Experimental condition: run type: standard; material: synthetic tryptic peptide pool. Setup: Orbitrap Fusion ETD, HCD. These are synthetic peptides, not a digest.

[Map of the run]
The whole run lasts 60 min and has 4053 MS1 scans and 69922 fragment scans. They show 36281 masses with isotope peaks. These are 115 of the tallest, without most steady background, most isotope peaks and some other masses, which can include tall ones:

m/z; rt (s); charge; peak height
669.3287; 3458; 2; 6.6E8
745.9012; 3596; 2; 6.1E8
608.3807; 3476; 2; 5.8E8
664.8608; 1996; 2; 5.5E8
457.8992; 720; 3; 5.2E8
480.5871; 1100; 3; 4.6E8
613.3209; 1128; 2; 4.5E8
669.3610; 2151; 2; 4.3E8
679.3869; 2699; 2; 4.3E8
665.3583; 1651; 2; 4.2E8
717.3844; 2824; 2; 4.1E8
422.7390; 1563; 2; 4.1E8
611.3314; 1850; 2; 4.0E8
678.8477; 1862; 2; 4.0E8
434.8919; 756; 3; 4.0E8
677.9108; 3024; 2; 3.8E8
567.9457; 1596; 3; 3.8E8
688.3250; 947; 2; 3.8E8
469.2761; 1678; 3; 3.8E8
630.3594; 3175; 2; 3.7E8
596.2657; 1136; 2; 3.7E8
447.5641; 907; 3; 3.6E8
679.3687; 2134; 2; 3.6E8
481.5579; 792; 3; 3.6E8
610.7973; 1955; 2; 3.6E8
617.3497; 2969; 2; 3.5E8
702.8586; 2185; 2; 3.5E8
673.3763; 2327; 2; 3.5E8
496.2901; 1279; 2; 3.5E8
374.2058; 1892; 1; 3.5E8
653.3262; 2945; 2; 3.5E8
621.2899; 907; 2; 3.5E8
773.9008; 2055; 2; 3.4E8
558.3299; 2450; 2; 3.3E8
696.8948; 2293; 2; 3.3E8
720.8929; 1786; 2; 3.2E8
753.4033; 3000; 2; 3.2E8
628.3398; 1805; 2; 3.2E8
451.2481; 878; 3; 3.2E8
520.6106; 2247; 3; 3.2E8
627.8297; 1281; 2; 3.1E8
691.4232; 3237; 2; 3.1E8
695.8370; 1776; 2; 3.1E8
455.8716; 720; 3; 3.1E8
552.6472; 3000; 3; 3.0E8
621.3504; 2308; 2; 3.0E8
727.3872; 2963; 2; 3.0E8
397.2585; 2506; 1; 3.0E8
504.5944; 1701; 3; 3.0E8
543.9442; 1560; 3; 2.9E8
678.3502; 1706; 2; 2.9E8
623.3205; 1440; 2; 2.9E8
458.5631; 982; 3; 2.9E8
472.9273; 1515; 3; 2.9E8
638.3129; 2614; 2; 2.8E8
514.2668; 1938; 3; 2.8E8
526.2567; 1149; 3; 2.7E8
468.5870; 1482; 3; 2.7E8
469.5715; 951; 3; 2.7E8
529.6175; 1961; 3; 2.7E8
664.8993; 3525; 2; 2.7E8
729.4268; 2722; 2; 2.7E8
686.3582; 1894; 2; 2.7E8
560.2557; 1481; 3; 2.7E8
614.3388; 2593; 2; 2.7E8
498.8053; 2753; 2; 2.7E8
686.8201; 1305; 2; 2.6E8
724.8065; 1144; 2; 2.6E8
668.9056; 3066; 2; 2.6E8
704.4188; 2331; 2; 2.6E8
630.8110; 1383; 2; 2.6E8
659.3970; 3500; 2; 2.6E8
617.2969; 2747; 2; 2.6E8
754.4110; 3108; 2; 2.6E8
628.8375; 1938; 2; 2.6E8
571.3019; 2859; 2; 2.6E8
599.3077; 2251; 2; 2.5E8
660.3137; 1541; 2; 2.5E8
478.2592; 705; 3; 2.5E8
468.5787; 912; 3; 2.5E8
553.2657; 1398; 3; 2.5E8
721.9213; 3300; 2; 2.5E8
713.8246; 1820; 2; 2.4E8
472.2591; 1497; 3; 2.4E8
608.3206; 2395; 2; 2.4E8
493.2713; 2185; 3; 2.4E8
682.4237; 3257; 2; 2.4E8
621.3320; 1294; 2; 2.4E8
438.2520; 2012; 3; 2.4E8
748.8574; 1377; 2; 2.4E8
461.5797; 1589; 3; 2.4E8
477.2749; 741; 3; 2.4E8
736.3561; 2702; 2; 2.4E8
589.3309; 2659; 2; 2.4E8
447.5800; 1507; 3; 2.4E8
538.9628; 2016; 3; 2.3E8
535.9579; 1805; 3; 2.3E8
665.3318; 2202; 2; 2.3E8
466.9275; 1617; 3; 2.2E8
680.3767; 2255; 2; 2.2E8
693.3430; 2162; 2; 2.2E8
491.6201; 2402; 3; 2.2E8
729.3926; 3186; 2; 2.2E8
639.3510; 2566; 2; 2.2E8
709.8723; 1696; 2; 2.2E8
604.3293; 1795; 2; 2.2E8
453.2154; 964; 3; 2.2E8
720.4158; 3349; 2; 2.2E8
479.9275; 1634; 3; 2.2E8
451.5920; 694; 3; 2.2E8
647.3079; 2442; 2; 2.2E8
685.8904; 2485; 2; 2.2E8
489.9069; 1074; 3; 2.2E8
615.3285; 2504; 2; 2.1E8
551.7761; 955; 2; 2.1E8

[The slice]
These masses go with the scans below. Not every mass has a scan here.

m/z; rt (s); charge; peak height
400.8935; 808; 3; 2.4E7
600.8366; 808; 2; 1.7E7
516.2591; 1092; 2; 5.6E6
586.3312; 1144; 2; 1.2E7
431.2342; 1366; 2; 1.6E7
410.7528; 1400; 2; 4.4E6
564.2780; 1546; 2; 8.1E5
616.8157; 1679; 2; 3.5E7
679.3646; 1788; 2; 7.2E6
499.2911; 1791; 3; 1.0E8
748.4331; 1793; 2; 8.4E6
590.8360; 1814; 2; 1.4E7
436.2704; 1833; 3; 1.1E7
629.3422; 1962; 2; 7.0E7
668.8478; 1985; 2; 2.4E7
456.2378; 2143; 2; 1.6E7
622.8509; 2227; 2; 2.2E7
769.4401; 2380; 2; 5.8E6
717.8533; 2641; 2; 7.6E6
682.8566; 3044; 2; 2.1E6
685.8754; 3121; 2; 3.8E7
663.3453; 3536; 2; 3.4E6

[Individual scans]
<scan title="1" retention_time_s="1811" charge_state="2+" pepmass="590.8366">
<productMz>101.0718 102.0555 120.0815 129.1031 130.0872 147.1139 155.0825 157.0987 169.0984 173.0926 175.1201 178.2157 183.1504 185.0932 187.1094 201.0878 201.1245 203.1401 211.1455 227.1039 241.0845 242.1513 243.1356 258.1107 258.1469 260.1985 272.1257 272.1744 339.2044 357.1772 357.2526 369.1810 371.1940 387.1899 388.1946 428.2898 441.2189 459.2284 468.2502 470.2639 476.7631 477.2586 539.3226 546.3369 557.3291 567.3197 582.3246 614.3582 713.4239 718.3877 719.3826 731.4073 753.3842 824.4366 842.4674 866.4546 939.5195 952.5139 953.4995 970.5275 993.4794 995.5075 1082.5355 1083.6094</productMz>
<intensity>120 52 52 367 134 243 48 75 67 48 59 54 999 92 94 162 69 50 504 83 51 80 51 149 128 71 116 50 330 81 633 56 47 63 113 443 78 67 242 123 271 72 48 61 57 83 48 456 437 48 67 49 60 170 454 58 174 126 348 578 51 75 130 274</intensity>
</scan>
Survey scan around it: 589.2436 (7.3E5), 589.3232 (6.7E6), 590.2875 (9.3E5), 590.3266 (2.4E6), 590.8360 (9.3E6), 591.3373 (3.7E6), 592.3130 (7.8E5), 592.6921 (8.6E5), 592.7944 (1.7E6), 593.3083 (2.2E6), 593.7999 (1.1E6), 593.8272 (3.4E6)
Candidates:
  LQPEVGEAPLK, probability 99%
Marked peaks:
183.1504  int(PL-CO)
357.2526  y3
211.1455  int(PL)
614.3582  y6
842.4674  y8
428.2898  y4
713.4239  y7
129.1031  y1-H2O
339.2044  b3
147.1139  y1
468.2502  b4
939.5195  y9
201.0878  int(EA)
258.1107  int(GEA)
130.0872  y1-NH3
470.2639  y9++
101.0718  imm Q
567.3197  b5
227.1039  int(PE)
357.1772  int(VGEA)
242.1513  b2
157.0987  int(VG)
260.1985  y2
169.0984  int(AP)
753.3842  b7
557.3291  y5
102.0555  imm E
539.3226  y5-H2O
582.3246  precursor-NH3++
173.0926  int(EA-CO)

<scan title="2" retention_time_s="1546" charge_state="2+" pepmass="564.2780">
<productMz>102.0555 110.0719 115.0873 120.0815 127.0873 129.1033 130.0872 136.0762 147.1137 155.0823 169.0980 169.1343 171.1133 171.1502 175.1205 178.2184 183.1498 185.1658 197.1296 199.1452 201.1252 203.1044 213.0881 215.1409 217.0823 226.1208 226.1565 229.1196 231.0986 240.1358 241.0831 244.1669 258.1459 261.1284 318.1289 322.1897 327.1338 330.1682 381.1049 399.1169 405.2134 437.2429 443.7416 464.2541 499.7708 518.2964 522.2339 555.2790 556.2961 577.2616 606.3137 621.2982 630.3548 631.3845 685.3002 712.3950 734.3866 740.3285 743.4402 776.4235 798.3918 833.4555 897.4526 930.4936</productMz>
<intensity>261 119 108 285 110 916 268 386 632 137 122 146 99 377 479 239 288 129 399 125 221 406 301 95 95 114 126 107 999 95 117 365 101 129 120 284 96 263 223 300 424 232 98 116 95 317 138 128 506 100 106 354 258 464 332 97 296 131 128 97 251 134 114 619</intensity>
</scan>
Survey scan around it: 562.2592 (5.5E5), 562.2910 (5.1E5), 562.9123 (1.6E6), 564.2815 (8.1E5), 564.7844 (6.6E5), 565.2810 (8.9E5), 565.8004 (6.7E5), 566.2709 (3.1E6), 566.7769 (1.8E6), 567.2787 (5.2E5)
Candidates:
  TEVIYEAM[Oxidation]R, probability 99%
Marked peaks:
231.0986  b2
175.1205  y1
203.1044  a2
136.0762  imm Y
621.2982  y5-CH4SO
685.3002  y5
213.0881  b2-H2O
734.3866  y6-CH4SO
330.1682  b3
102.0555  imm E
798.3918  y6
522.2339  y4
833.4555  y7-CH4SO
555.2790  precursor-H2O++
897.4526  y7
606.3137  b5

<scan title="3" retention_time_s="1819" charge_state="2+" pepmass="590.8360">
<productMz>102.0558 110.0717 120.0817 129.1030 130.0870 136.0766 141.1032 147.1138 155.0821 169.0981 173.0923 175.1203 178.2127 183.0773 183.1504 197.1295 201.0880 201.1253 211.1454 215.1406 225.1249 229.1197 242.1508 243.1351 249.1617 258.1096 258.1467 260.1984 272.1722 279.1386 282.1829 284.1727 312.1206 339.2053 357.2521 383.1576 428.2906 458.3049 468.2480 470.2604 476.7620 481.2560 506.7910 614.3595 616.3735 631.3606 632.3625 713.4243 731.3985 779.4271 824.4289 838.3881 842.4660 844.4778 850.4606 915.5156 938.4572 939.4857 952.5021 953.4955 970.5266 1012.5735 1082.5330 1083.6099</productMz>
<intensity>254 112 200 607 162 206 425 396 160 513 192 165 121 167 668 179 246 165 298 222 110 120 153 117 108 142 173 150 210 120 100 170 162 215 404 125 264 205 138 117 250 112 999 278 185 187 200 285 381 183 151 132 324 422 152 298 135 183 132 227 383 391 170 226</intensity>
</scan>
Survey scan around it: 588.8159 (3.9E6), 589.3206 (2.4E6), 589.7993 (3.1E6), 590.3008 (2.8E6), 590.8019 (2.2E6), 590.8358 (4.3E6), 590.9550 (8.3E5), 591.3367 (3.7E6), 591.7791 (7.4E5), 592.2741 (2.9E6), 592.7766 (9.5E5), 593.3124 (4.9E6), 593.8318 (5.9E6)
The same precursor as scan 1 and at about the same time. The peaks in common include scan 1's y1, y2, y3, y4, y6, y7, y8 and y9++.
Candidates:
  LQPEVGEAPLK, probability 99%
Marked peaks:
129.1030  y1-H2O
357.2521  y3
147.1138  y1
842.4660  y8
713.4243  y7
614.3595  y6
428.2906  y4
102.0558  imm E
339.2053  b3
130.0870  y1-NH3
242.1508  b2
824.4289  b8
260.1984  y2
258.1096  int(GEA)
468.2480  b4
470.2604  y9++
225.1249  b2-NH3
282.1829  int(APL)

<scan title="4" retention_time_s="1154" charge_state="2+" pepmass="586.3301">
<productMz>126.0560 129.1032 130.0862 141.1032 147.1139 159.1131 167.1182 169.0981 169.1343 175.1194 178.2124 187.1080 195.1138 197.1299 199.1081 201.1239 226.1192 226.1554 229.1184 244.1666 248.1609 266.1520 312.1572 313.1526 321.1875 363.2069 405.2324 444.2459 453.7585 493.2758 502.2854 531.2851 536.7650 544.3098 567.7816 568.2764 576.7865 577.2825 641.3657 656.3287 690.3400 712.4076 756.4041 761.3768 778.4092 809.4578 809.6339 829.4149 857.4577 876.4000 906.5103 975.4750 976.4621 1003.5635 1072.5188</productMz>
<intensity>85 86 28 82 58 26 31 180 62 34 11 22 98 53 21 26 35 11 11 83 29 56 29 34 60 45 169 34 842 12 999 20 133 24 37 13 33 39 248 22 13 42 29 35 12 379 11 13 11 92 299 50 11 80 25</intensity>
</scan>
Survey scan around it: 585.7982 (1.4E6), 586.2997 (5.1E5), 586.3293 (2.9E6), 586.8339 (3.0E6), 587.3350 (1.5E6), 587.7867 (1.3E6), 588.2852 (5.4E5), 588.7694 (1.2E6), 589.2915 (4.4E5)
Candidates:
  PAPPPAPPQATK, probability 99%
Marked peaks:
502.2854  y10++
453.7585  y9++
809.4578  y8
906.5103  y9
641.3657  y6
169.0981  b2
405.2324  y8++
195.1138  int(PP)
129.1032  y1-H2O
141.1032  a2
1003.5635  y10
321.1875  y6++
147.1139  y1
266.1520  b3
363.2069  b4
712.4076  y7
226.1192  int(PQ)
167.1182  int(PP-CO)
248.1609  y2
130.0862  y1-NH3
544.3098  y5
493.2758  y10-H2O++

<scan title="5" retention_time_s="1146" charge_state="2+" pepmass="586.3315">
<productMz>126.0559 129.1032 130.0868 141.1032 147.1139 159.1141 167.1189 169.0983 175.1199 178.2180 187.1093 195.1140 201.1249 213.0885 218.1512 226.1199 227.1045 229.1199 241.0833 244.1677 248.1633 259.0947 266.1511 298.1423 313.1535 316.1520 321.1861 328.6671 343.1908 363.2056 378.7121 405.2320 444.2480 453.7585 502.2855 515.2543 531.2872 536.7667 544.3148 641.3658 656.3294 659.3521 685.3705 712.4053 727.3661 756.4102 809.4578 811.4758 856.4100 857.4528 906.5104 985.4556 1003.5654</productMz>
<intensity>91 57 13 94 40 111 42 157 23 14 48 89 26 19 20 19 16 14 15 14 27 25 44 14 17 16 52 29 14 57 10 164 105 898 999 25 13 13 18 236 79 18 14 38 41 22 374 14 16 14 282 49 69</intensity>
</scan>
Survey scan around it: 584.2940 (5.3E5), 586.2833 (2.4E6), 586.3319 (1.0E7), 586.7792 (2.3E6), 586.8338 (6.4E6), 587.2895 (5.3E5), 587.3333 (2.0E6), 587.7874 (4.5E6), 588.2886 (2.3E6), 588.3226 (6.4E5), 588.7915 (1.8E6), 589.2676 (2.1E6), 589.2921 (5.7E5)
The same precursor as scan 4 and at about the same time. The peaks in common include that scan's y6++, y7, y8, y8++, y9, y9++, y10 and y10++.
Candidates:
  PAPPPAPPQATK, probability 99%
Marked peaks:
502.2855  y10++
453.7585  y9++
809.4578  y8
906.5104  y9
641.3658  y6
405.2320  y8++
169.0983  b2
141.1032  a2
195.1140  int(PP)
1003.5654  y10
363.2056  b4
129.1032  y1-H2O
321.1861  y6++
266.1511  b3
167.1189  int(PP-CO)
147.1139  y1
712.4053  y7
248.1633  y2
226.1199  int(PQ)
544.3148  y5
130.0868  y1-NH3

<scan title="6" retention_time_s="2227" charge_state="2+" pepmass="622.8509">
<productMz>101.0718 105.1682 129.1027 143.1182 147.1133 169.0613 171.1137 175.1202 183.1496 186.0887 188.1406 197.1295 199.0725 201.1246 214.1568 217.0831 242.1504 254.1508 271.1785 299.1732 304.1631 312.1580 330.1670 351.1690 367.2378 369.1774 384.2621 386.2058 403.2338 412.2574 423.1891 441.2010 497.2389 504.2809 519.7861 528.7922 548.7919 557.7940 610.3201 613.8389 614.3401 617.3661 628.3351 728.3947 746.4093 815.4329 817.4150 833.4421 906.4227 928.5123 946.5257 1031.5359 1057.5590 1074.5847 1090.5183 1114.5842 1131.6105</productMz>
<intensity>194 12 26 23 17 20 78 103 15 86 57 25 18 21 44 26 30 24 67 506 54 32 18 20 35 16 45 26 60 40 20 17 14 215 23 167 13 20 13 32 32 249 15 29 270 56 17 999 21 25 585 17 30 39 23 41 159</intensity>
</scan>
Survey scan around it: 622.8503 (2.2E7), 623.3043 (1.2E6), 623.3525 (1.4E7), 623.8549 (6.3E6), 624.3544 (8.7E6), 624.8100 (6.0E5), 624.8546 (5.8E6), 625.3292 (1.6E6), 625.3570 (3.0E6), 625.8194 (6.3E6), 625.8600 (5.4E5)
Candidates:
  LGQLSELTVER, probability 99%
Marked peaks:
833.4421  y7
946.5257  y8
299.1732  b3
746.4093  y6
617.3661  y5
504.2809  y4
101.0718  imm Q
528.7922  y9-H2O++
1131.6105  y10
175.1202  y1
186.0887  int(GQ)
171.1137  b2
271.1785  a3
403.2338  y3
815.4329  y7-H2O
304.1631  y2
384.2621  a4
214.1568  int(QL-CO)
1114.5842  y10-NH3
412.2574  b4
1074.5847  y9
614.3401  precursor-NH3++
613.8389  precursor-H2O++
312.1580  int(LSE-H2O)
242.1504  int(QL)
1057.5590  y9-NH3
728.3947  y6-H2O
217.0831  int(SE)
386.2058  y3-NH3
928.5123  y8-H2O
143.1182  a2
201.1246  int(LS)
557.7940  y10-NH3++
330.1670  int(LSE)
199.0725  int(SE-H2O)
628.3351  b6
610.3201  b6-H2O

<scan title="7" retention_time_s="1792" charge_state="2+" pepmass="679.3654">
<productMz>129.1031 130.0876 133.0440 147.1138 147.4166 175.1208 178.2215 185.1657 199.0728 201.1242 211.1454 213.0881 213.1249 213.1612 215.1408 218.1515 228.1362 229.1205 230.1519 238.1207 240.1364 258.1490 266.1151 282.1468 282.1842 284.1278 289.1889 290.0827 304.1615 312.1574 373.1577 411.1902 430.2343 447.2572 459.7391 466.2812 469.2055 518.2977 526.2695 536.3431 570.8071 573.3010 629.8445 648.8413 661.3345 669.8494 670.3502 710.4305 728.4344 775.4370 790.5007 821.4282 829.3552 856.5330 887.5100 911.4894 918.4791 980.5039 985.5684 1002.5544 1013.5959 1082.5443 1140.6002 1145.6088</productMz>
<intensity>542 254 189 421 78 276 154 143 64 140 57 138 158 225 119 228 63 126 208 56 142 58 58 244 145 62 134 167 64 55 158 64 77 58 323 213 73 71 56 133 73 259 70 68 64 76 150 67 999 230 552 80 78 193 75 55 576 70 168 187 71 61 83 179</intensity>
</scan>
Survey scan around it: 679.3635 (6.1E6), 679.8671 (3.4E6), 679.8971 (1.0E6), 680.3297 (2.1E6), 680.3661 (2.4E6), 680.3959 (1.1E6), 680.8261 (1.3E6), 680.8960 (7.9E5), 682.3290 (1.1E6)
Candidates:
  [Acetyl]-GLC[Carbamidomethyl]EKPLASAAAK, probability 85%
  another sequence or form, probability 15%
Marked peaks:
728.4344  y8
129.1031  y1-H2O
147.1138  y1
573.3010  y11++
130.0876  y1-NH3
218.1515  y2
856.5330  y9
133.0440  imm C(cam)
1145.6088  y11
985.5684  y10
213.1249  b2
373.1577  b3
670.3502  precursor-H2O++
282.1842  int(PLA)
201.1242  y2-NH3
289.1889  y3
430.2343  y5-NH3
518.2977  y6
980.5039  b9-H2O
629.8445  y12++
710.4305  y8-H2O
447.2572  y5
526.2695  b10-H2O++

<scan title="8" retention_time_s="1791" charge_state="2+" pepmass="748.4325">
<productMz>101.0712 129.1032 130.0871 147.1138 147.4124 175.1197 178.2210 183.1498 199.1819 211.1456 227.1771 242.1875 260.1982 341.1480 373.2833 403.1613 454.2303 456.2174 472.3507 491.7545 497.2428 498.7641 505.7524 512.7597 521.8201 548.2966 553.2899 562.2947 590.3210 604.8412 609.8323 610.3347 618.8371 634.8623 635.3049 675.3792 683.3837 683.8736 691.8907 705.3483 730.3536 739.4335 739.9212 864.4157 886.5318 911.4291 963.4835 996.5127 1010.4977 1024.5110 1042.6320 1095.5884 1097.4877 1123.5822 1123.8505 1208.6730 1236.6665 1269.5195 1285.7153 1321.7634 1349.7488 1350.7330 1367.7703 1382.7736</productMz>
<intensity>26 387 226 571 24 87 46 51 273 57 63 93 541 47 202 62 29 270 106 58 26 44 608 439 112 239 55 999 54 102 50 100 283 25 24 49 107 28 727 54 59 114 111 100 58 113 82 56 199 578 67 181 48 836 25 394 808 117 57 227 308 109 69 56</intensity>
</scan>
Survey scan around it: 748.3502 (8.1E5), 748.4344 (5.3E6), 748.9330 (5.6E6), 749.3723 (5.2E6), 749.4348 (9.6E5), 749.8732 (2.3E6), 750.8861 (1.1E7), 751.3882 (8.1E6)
Candidates:
  IPQDRPTSEVLLK, probability 99%
Marked peaks:
562.2947  b10++
1123.5822  b10
1236.6665  b11
691.8907  y12++
1024.5110  b9
147.1138  y1
260.1982  y2
512.7597  b9++
1208.6730  a11
129.1032  y1-H2O
1349.7488  b12
618.8371  b11++
199.1819  int(LL-CO)
1321.7634  a12
130.0871  y1-NH3
373.2833  y3
1095.5884  a10
739.4335  precursor-H2O++
521.8201  y9++
739.9212  precursor-NH3++
1350.7330  b12 iso1
472.3507  y4
610.3347  b5
242.1875  y2-H2O
1042.6320  y9
227.1771  int(LL)
886.5318  y8
1285.7153  y11
211.1456  b2
996.5127  a9
1382.7736  y12
553.2899  b10-H2O++
183.1498  a2
609.8323  b11-H2O++
675.3792  b12++
341.1480  int(PQD)
454.2303  b4
497.2428  int(PQDR)
101.0712  imm Q

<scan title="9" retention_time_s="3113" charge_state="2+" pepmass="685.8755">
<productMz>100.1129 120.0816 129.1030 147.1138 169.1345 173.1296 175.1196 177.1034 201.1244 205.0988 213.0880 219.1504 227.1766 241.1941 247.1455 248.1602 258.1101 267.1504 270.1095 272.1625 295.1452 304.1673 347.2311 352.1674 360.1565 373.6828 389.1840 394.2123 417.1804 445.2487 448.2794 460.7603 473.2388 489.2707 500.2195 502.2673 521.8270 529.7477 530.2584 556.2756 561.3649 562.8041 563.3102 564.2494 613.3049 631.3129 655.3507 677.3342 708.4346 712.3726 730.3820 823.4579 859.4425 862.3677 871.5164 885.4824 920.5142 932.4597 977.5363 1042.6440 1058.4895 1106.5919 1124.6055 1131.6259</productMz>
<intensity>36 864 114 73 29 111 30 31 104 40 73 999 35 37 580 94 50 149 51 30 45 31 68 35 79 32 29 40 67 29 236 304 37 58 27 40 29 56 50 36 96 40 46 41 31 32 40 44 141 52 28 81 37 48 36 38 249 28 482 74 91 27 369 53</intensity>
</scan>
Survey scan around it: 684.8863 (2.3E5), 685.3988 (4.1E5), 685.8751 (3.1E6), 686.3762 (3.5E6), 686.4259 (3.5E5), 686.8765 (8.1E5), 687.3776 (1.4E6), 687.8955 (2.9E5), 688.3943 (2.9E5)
Candidates:
  VFFGPDFITVTK, probability 99%
Marked peaks:
219.1504  a2
120.0816  imm F
247.1455  b2
977.5363  y9
1124.6055  y10
460.7603  y8++
920.5142  y8
448.2794  y4
267.1504  int(FF-CO)
708.4346  y6
129.1030  y1-H2O
173.1296  int(TV-CO)
201.1244  int(TV)
561.3649  y5
248.1602  y2
823.4579  y7
360.1565  int(PDF)
147.1138  y1
213.0880  int(PD)
347.2311  y3
417.1804  int(FGPD)
489.2707  y9++
270.1095  int(GPD)
563.3102  y10++ iso1
295.1452  int(FF)
205.0988  int(FG)
562.8041  y10++
394.2123  b3
473.2388  int(PDFI)
352.1674  int(FFG)
177.1034  int(FG-CO)
1106.5919  y10-H2O

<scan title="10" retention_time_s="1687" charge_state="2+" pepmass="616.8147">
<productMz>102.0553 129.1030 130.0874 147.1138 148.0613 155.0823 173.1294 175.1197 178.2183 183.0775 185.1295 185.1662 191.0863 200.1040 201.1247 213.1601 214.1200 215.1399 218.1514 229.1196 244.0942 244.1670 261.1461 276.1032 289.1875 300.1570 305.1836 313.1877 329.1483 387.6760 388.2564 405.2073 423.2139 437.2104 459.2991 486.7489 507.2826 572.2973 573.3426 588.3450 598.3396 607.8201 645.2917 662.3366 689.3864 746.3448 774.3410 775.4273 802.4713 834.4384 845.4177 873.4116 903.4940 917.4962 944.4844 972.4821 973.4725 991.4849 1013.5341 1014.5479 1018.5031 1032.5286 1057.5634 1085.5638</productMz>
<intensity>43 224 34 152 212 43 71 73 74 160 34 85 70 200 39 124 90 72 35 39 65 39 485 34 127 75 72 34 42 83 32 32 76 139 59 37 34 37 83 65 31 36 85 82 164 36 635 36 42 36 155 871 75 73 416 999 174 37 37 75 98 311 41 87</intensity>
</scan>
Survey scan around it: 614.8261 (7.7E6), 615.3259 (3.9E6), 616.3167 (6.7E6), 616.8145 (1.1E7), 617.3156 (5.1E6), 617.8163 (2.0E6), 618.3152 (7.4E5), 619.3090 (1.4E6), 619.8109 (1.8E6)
Candidates:
  SRGEGTGEVVLE, probability 70%
  another sequence or form, probability 30%
Marked peaks:
972.4821  b10
873.4116  b9
774.3410  b8
261.1461  y2
944.4844  a10
148.0613  y1
973.4725  b10 iso1
845.4177  a9
437.2104  b9++
213.1601  int(VL)
1085.5638  b11
185.1662  int(VL-CO)
645.2917  b7
387.6760  b8++
244.0942  int(GEG)
102.0553  imm E
1057.5634  a11
201.1247  int(EV-CO)
229.1196  int(EV)
486.7489  b10++
746.3448  a8

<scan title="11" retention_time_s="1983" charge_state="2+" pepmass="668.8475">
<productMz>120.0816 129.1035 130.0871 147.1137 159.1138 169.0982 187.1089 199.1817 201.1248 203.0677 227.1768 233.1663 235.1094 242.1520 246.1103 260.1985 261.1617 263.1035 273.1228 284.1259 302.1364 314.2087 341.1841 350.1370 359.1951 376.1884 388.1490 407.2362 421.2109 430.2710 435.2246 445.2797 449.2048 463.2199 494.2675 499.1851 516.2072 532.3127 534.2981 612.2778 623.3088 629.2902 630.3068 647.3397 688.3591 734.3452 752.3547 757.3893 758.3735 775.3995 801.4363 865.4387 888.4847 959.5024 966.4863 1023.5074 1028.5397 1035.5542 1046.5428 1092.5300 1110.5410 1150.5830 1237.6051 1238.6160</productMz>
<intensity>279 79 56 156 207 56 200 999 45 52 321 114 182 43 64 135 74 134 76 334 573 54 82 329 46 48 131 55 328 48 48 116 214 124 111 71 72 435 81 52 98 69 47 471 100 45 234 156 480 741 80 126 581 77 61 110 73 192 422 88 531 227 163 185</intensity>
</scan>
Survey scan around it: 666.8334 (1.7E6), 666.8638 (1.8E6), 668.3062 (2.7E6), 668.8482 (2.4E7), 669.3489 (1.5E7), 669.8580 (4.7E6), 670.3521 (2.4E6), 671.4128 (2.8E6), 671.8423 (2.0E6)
Candidates:
  VSDFIQDSGQIK, probability 99%
Marked peaks:
775.3995  y7
888.4847  y8
302.1364  b3
758.3735  y7-NH3
647.3397  y6
532.3127  y5
284.1259  b3-H2O
350.1370  int(SDF)
421.2109  a4
120.0816  imm F
1150.5830  y10
449.2048  b4
159.1138  a2
187.1089  b2
1035.5542  y9
1238.6160  y11 iso1
235.1094  int(DF-CO)
1237.6051  y11
757.3893  y7-H2O
147.1137  y1
260.1985  y2
263.1035  int(DF)
388.1490  int(QDSG)
463.2199  int(SDFI)
445.2797  y4
233.1663  int(FI-CO)
129.1035  y1-H2O
273.1228  int(SGQ)
261.1617  int(FI)
130.0871  y1-NH3
169.0982  b2-H2O
203.0677  int(SD)
376.1884  int(DFI)
242.1520  int(IQ)

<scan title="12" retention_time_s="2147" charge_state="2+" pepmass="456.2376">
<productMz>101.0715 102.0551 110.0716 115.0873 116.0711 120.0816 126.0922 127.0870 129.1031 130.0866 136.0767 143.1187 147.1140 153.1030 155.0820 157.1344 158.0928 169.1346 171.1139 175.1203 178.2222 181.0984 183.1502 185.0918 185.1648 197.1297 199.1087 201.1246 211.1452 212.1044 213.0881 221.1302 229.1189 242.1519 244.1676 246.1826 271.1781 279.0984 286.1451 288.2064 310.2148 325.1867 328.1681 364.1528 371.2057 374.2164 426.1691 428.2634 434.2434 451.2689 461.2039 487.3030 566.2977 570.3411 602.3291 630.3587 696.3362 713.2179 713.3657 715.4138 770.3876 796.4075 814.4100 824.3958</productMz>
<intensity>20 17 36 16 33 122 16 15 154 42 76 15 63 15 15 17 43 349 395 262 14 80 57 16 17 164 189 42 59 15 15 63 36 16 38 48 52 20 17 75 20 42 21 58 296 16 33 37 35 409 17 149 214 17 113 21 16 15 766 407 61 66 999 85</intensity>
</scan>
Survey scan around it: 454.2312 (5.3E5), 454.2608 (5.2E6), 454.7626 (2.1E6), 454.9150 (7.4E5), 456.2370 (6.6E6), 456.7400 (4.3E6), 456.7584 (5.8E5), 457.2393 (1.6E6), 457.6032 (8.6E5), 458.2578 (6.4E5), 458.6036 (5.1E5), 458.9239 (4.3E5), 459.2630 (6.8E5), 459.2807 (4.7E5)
Candidates:
  PTFDYLR, probability 99%
Marked peaks:
814.4100  y6
713.3657  y5
451.2689  y3
171.1139  a2
175.1203  y1
566.2977  y4
199.1087  b2
120.0816  imm F
181.0984  b2-H2O
136.0767  imm Y
288.2064  y2
796.4075  y6-H2O
364.1528  int(TFD)
271.1781  y2-NH3
158.0928  y1-NH3
434.2434  y3-NH3
426.1691  int(FDY)
328.1681  b3-H2O
279.0984  int(DY)
461.2039  b4
696.3362  y5-NH3

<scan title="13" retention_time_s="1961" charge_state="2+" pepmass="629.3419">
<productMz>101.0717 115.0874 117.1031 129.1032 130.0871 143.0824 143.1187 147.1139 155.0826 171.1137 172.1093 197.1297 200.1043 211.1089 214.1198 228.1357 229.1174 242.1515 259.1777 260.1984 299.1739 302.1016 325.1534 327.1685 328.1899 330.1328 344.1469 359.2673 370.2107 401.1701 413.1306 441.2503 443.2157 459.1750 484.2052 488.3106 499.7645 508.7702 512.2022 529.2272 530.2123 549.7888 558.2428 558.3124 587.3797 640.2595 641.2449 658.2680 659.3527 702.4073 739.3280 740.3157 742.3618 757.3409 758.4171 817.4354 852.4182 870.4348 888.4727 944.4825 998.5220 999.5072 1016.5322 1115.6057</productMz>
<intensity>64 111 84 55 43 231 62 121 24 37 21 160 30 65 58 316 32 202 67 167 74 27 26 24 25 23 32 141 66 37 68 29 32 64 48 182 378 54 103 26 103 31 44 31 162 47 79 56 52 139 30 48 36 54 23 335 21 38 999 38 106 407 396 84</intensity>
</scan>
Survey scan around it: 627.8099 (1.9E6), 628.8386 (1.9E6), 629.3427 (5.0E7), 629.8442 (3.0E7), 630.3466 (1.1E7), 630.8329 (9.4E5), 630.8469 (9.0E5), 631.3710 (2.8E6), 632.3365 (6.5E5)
Candidates:
  AAVQADDVEVLK, probability 99%
Marked peaks:
888.4727  y8
999.5072  y9-NH3
1016.5322  y9
499.7645  y9-H2O++
817.4354  y7
228.1357  int(VQ)
143.0824  b2
242.1515  b3
488.3106  y4
260.1984  y2
587.3797  y5
359.2673  y3
702.4073  y6
147.1139  y1
115.0874  a2
998.5220  y9-H2O
1115.6057  y10
299.1739  int(AVQ)
370.2107  b4
211.1089  int(VE-H2O)
101.0717  imm Q
459.1750  int(DDVE)
143.1187  int(AV-CO)
129.1032  y1-H2O
508.7702  y9++
130.0871  y1-NH3
171.1137  int(AV)
401.1701  int(ADDV)
344.1469  int(DVE)
229.1174  int(VE)
443.2157  int(DVEV)
549.7888  y10-NH3++
200.1043  int(QA)
441.2503  b5
302.1016  int(ADD)
328.1899  int(VEV)
330.1328  int(DDV)
172.1093  int(QA-CO)

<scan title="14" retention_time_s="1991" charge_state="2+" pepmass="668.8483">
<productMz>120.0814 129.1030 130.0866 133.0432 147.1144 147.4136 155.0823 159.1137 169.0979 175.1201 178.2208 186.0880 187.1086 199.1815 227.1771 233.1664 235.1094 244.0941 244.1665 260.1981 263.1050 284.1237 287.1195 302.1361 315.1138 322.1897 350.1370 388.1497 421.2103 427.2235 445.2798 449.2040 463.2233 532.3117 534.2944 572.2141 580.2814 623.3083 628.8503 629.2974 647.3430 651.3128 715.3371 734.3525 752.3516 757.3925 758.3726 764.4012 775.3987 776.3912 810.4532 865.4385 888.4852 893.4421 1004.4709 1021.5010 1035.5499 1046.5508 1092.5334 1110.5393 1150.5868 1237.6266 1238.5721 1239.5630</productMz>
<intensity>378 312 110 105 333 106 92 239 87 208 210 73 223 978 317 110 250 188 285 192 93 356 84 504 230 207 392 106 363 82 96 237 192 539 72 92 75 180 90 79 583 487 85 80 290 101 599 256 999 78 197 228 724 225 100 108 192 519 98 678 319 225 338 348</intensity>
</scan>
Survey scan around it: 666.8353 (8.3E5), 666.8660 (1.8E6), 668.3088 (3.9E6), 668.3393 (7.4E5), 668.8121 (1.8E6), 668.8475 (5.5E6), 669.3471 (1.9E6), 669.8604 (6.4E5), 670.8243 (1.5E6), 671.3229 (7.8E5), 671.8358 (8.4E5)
Same precursor as scan 11 and at about the same time. The peaks in common include that scan's y4, y5, y6, y7, y8, y9, y10 and y11.
Candidates:
  VSDFIQDSGQIK, probability 99%
Marked peaks:
775.3987  y7
888.4852  y8
758.3726  y7-NH3
647.3430  y6
532.3117  y5
302.1361  b3
350.1370  int(SDF)
120.0814  imm F
421.2103  a4
284.1237  b3-H2O
147.1144  y1
1150.5868  y10
129.1030  y1-H2O
235.1094  int(DF-CO)
159.1137  a2
449.2040  b4
1237.6266  y11
187.1086  b2
1035.5499  y9
463.2233  int(SDFI)
260.1981  y2
244.0941  int(QD)
130.0866  y1-NH3
388.1497  int(QDSG)
757.3925  y7-H2O
445.2798  y4
263.1050  int(DF)
169.0979  b2-H2O
776.3912  y7 iso1
186.0880  int(GQ)

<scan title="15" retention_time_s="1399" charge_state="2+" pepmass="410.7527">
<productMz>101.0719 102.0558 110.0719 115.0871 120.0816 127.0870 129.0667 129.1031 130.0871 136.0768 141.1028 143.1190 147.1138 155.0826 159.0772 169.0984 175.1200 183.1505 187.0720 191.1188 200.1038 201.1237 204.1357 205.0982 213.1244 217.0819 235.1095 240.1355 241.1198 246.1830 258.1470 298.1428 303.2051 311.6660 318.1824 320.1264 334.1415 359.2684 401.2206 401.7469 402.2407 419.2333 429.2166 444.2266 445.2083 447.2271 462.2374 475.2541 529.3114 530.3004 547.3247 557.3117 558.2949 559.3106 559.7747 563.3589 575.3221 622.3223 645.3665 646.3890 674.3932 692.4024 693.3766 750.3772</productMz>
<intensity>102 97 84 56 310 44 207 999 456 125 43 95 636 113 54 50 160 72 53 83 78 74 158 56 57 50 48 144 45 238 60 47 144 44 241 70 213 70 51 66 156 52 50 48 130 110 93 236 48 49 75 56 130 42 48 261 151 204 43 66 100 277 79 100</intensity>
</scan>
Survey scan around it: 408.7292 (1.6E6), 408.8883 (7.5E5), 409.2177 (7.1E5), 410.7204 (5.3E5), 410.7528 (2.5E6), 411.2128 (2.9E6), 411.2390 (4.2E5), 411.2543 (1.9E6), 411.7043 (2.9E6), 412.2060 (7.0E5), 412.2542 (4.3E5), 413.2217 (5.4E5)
Candidates:
  KEGFLVK, probability 99%
Marked peaks:
129.1031  y1-H2O
147.1138  y1
130.0871  y1-NH3
120.0816  imm F
692.4024  y6
563.3589  y5
318.1824  int(GFL)
246.1830  y2
334.1415  int(EGF)
402.2407  precursor-NH3++
575.3221  b5
240.1355  b2-H2O
558.2949  b5-NH3
445.2083  b4-NH3
447.2271  int(EGFL)
674.3932  b6
102.0558  imm E
462.2374  b4
547.3247  a5
359.2684  y3
401.7469  precursor-H2O++
646.3890  a6
258.1470  b2
557.3117  b5-H2O
205.0982  int(GF)
159.0772  int(EG-CO)
187.0720  int(EG)
444.2266  b4-H2O
298.1428  b3-NH3
241.1198  b2-NH3

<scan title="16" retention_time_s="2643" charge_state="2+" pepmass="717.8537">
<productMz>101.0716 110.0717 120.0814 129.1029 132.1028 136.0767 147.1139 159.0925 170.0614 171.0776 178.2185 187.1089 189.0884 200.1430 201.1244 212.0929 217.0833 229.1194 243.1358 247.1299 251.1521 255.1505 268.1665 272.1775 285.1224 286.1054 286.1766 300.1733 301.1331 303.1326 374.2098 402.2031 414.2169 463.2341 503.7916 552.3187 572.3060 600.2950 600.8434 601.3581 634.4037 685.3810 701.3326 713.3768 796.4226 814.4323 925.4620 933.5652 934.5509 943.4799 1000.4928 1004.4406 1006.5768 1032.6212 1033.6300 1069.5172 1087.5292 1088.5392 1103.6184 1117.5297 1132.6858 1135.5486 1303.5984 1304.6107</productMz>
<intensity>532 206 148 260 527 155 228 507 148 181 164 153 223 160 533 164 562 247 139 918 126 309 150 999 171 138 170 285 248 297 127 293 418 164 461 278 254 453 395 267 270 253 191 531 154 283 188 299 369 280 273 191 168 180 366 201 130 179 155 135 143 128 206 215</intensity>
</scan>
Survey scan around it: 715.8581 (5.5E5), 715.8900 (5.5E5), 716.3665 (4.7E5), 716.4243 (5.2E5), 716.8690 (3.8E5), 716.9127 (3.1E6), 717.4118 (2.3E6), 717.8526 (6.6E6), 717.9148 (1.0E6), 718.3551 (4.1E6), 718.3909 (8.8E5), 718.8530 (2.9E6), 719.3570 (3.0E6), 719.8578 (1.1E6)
Candidates:
  WIYHLTEGSTDL, probability 99%
Marked peaks:
272.1775  a2
247.1299  y2
713.3768  b5
132.1028  y1
159.0925  imm W
600.2950  b4
414.2169  int(IYH)
300.1733  b2
814.4323  b6
943.4799  b7
1000.4928  b8
572.3060  a4
685.3810  a5
229.1194  y2-H2O
1304.6107  b11 iso1
110.0717  imm H
1303.5984  b11
1069.5172  b9-H2O
925.4620  b7-H2O
463.2341  b3
136.0767  imm Y
796.4226  b6-H2O
1117.5297  y10-H2O
1087.5292  b9
1135.5486  y10

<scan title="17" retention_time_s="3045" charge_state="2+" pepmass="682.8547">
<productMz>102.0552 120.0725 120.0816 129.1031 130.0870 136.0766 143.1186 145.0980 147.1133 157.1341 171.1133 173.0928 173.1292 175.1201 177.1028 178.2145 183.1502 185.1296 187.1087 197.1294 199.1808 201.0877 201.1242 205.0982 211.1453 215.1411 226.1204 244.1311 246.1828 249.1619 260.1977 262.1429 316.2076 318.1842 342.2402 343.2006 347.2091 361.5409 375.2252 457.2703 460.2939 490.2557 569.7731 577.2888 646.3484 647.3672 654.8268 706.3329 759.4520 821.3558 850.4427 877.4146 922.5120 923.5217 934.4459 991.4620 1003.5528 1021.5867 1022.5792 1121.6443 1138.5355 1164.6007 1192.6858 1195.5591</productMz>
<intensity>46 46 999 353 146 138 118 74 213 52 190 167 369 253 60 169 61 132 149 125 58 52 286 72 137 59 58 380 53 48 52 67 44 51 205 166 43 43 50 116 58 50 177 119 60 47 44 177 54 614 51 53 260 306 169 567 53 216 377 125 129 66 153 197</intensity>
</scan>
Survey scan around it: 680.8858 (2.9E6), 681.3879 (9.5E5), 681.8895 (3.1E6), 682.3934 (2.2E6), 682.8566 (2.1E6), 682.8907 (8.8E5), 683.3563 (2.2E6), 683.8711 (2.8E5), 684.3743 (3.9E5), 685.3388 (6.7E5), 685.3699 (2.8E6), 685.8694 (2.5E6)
Candidates: unidentified

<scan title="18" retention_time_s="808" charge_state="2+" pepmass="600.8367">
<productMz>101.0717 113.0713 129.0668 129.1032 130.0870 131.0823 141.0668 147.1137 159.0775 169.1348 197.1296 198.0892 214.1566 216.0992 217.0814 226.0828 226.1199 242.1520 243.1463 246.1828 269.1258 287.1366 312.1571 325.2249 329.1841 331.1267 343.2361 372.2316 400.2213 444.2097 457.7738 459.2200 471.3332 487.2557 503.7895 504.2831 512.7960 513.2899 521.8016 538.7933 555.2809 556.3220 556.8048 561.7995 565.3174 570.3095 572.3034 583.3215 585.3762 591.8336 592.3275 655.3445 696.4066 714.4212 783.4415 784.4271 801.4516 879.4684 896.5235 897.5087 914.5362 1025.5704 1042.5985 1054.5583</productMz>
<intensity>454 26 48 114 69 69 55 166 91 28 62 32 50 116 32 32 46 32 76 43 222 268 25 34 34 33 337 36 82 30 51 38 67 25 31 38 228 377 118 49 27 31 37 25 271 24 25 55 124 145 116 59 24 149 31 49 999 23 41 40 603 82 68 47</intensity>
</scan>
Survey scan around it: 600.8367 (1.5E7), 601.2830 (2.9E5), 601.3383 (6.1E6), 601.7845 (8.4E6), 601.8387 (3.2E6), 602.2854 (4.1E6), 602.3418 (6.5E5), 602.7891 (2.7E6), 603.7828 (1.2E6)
Candidates:
  ASQLSENKPVK, probability 99%
Marked peaks:
801.4516  y7
914.5362  y8
101.0717  imm Q
513.2899  y9-NH3++
343.2361  y3
565.3174  y10++
287.1366  b3
512.7960  y9-H2O++
269.1258  b3-H2O
147.1137  y1
714.4212  y6
591.8336  precursor-H2O++
585.3762  y5
521.8016  y9++
216.0992  int(SQ)
592.3275  precursor-NH3++
129.1032  y1-H2O
159.0775  b2
400.2213  b4
1025.5704  y9-NH3
243.1463  int(NK)
131.0823  a2
130.0870  y1-NH3
1042.5985  y9
471.3332  y4
197.1296  int(PV)
141.0668  b2-H2O
457.7738  y8++
214.1566  int(QL-CO)
784.4271  y7-NH3
1054.5583  b10
246.1828  y2
896.5235  y8-H2O
897.5087  y8-NH3
459.2200  int(SENK)
556.8048  y10-NH3++
372.2316  a4
329.1841  int(SQL)
325.2249  y3-H2O
331.1267  int(SEN)
198.0892  int(SQ-H2O)
217.0814  int(SE)
242.1520  int(QL)
783.4415  y7-H2O
444.2097  int(LSEN)
169.1348  int(PV-CO)
487.2557  b5
696.4066  y6-H2O

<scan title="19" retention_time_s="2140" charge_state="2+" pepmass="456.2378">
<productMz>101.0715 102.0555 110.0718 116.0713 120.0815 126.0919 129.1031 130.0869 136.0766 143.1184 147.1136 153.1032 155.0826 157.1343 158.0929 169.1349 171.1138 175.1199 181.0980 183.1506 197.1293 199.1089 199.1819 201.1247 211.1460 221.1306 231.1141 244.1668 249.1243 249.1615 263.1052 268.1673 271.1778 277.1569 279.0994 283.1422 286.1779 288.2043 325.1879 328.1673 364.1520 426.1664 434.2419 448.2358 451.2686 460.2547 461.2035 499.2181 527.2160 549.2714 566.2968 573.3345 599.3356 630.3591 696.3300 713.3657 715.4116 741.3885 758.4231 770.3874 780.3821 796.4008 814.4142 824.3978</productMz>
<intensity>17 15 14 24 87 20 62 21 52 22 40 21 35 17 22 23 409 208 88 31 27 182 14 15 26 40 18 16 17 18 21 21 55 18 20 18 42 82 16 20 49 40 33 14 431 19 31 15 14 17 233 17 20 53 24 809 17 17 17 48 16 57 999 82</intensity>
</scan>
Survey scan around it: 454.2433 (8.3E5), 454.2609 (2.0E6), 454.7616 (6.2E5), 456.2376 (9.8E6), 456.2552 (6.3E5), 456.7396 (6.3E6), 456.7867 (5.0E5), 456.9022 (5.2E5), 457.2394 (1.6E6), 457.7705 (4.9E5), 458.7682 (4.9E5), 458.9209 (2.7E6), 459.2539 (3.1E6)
The same precursor as scan 12 and at about the same time. Shared peaks include that scan's b2, b4, y1, y2, y3, y4, y5 and y6.
Candidates:
  PTFDYLR, probability 99%
Marked peaks:
814.4142  y6
713.3657  y5
451.2686  y3
171.1138  a2
566.2968  y4
175.1199  y1
199.1089  b2
181.0980  b2-H2O
120.0815  imm F
288.2043  y2
796.4008  y6-H2O
271.1778  y2-NH3
136.0766  imm Y
364.1520  int(TFD)
221.1306  int(TF-CO)
426.1664  int(FDY)
434.2419  y3-NH3
461.2035  b4
158.0929  y1-NH3
263.1052  int(FD)
328.1673  b3-H2O
279.0994  int(DY)
277.1569  int(YL)
249.1615  int(YL-CO)
231.1141  int(TF-H2O)
549.2714  y4-NH3
249.1243  int(TF)
527.2160  int(TFDY)

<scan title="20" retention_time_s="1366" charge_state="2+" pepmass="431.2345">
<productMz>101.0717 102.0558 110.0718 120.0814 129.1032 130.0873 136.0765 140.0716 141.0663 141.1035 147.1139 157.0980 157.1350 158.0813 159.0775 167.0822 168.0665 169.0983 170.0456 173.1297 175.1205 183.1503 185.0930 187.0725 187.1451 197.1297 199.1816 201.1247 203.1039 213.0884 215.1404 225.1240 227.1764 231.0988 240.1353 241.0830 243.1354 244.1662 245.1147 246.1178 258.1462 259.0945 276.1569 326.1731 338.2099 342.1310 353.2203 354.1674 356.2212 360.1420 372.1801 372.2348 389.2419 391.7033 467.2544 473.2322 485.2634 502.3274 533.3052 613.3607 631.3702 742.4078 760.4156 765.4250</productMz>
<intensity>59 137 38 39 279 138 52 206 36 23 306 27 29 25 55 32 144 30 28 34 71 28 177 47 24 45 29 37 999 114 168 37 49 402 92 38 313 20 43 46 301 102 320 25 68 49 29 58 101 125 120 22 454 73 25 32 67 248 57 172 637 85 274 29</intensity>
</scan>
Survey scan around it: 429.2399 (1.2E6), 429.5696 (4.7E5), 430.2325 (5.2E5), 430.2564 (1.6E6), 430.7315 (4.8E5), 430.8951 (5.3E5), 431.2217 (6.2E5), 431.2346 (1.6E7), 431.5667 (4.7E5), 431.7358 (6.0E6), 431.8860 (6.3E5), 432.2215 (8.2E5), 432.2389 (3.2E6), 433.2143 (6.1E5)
Candidates:
  TEEILEK, probability 99%
Marked peaks:
203.1039  a2
631.3702  y5
389.2419  y3
231.0988  b2
276.1569  y2
243.1354  int(EI)
147.1139  y1
258.1462  y2-H2O
129.1032  y1-H2O
760.4156  y6
502.3274  y4
613.3607  y5-H2O
215.1404  int(EI-CO)
130.0873  y1-NH3
102.0558  imm E
360.1420  b3
372.1801  int(EEI)
213.0884  b2-H2O
259.0945  int(EE)
356.2212  int(EIL)
742.4078  y6-H2O
338.2099  int(EIL-H2O)
485.2634  int(EEIL)
354.1674  int(EEI-H2O)
227.1764  int(IL)
342.1310  b3-H2O
241.0830  int(EE-H2O)
225.1240  int(EI-H2O)
473.2322  b4
199.1816  int(IL-CO)

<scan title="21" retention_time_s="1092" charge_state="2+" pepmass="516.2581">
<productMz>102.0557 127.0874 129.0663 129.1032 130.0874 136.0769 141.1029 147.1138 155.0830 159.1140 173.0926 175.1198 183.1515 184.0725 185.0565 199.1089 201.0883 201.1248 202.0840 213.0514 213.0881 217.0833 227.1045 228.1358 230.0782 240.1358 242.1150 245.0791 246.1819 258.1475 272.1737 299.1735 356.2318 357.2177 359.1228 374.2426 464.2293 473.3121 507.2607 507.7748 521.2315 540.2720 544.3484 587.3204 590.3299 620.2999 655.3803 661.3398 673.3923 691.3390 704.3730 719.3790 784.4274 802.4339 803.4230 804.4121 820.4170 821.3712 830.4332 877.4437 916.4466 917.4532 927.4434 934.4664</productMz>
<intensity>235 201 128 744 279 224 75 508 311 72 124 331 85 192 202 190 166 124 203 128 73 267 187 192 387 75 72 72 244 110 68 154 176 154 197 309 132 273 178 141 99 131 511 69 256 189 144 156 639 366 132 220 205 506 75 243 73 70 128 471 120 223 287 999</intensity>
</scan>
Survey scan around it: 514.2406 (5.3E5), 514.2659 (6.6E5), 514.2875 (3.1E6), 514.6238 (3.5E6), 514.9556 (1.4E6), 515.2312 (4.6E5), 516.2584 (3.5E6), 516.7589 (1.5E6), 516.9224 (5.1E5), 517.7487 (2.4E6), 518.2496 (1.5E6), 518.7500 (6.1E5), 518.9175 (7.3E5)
Candidates:
  NDEEAVQVK, probability 99%
Marked peaks:
129.1032  y1-H2O
673.3923  y6
544.3484  y5
147.1138  y1
802.4339  y7
230.0782  b2
374.2426  y3
130.0874  y1-NH3
473.3121  y4
246.1819  y2
102.0557  imm E
917.4532  y8
784.4274  y7-H2O
202.0840  a2
359.1228  b3
356.2318  y3-H2O
299.1735  int(AVQ)
357.2177  y3-NH3
655.3803  y6-H2O
213.0514  b2-NH3

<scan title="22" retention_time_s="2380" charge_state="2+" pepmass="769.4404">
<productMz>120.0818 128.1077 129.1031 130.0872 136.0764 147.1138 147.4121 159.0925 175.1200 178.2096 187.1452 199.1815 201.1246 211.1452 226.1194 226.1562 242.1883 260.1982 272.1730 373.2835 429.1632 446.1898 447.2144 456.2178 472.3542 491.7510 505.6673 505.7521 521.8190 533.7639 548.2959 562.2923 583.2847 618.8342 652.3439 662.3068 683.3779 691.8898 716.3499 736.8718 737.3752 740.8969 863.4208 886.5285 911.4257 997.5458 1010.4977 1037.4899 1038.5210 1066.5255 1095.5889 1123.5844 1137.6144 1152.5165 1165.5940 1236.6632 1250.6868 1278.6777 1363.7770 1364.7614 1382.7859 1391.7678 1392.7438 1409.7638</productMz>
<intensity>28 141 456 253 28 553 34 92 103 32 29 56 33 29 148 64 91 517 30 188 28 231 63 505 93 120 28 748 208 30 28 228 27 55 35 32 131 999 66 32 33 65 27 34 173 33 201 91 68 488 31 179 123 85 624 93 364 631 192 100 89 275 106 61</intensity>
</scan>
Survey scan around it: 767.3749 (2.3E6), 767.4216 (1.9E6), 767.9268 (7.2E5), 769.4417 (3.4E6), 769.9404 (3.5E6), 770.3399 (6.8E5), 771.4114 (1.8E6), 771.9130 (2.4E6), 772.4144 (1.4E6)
Relative to scan 8, the neutral mass is about 42.02 Da heavier. Recurring here: that scan's y1, y2, y3, y4, y8, y9++, y12 and y12++. Shifted by that mass, divided by the ion's charge: scan 8's b5 to 652.3439, b9 to 1066.5255, b9++ to 533.7639, b10 to 1165.5940, b11 to 1278.6777.
Candidates:
  [Acetyl]-IPQDRPTSEVLLK, probability 90%
Marked peaks:
691.8898  y12++
1278.6777  b11
1165.5940  b10
147.1138  y1
260.1982  y2
1066.5255  b9
129.1031  y1-H2O
1250.6868  a11
1391.7678  b12
130.0872  y1-NH3
521.8190  y9++
1363.7770  a12
373.2835  y3
226.1194  int(PQ)
128.1077  a1
683.3779  y12-NH3++
1364.7614  y12-H2O
472.3542  y4
242.1883  y2-H2O
1382.7859  y12
1038.5210  a9
652.3439  b5
886.5285  y8
533.7639  b9++

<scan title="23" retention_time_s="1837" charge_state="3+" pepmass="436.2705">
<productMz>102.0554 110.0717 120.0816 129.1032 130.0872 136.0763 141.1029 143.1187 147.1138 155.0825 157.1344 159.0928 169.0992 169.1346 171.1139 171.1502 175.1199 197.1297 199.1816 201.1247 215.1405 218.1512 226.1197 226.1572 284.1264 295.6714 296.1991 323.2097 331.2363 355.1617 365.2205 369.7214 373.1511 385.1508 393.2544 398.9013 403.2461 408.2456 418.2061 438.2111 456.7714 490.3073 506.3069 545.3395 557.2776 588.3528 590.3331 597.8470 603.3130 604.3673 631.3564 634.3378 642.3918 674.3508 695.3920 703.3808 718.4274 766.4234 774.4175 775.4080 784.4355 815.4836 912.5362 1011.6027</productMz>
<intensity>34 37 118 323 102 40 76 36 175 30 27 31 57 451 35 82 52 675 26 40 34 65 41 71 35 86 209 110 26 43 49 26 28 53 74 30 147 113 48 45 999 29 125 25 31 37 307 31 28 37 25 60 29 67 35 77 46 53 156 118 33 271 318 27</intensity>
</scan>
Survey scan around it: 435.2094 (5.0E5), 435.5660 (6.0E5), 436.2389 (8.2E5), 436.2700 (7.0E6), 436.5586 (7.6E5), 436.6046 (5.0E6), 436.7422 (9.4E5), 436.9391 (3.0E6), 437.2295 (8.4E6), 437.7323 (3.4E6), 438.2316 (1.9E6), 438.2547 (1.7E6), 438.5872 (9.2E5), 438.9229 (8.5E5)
Candidates:
  VPVVPPKPQFAK, probability 99%
Marked peaks:
456.7714  y8++
197.1297  b2
169.1346  a2
129.1032  y1-H2O
912.5362  y8
590.3331  y5
815.4836  y7
296.1991  b3
147.1138  y1
403.2461  y11+++
506.3069  y9++
120.0816  imm F
408.2456  y7++
323.2097  int(PPK)
130.0872  y1-NH3
295.6714  y5++
393.2544  int(PVVP)
226.1572  int(PK)
218.1512  y2
365.2205  y3
718.4274  y6
226.1197  int(PQ)
201.1247  y2-NH3
604.3673  y11++
695.3920  int(PPKPQF)
490.3073  int(PVVPP)
1011.6027  y9

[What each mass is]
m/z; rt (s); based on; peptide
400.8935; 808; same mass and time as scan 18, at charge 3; ASQLSENKPVK
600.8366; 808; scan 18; ASQLSENKPVK
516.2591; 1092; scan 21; NDEEAVQVK
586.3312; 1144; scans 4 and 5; PAPPPAPPQATK
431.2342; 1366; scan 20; TEEILEK
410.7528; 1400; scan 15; KEGFLVK
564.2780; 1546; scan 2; TEVIYEAM[Oxidation]R
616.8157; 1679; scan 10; SRGEGTGEVVLE (uncertain)
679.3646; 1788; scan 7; [Acetyl]-GLC[Carbamidomethyl]EKPLASAAAK
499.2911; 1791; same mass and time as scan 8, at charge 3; IPQDRPTSEVLLK
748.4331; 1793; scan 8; IPQDRPTSEVLLK
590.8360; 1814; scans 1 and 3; LQPEVGEAPLK
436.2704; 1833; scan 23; VPVVPPKPQFAK
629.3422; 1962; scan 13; AAVQADDVEVLK
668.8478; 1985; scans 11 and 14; VSDFIQDSGQIK
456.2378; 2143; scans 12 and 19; PTFDYLR
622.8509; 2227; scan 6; LGQLSELTVER
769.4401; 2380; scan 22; [Acetyl]-IPQDRPTSEVLLK
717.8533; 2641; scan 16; WIYHLTEGSTDL
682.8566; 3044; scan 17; not assigned
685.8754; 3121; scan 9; VFFGPDFITVTK
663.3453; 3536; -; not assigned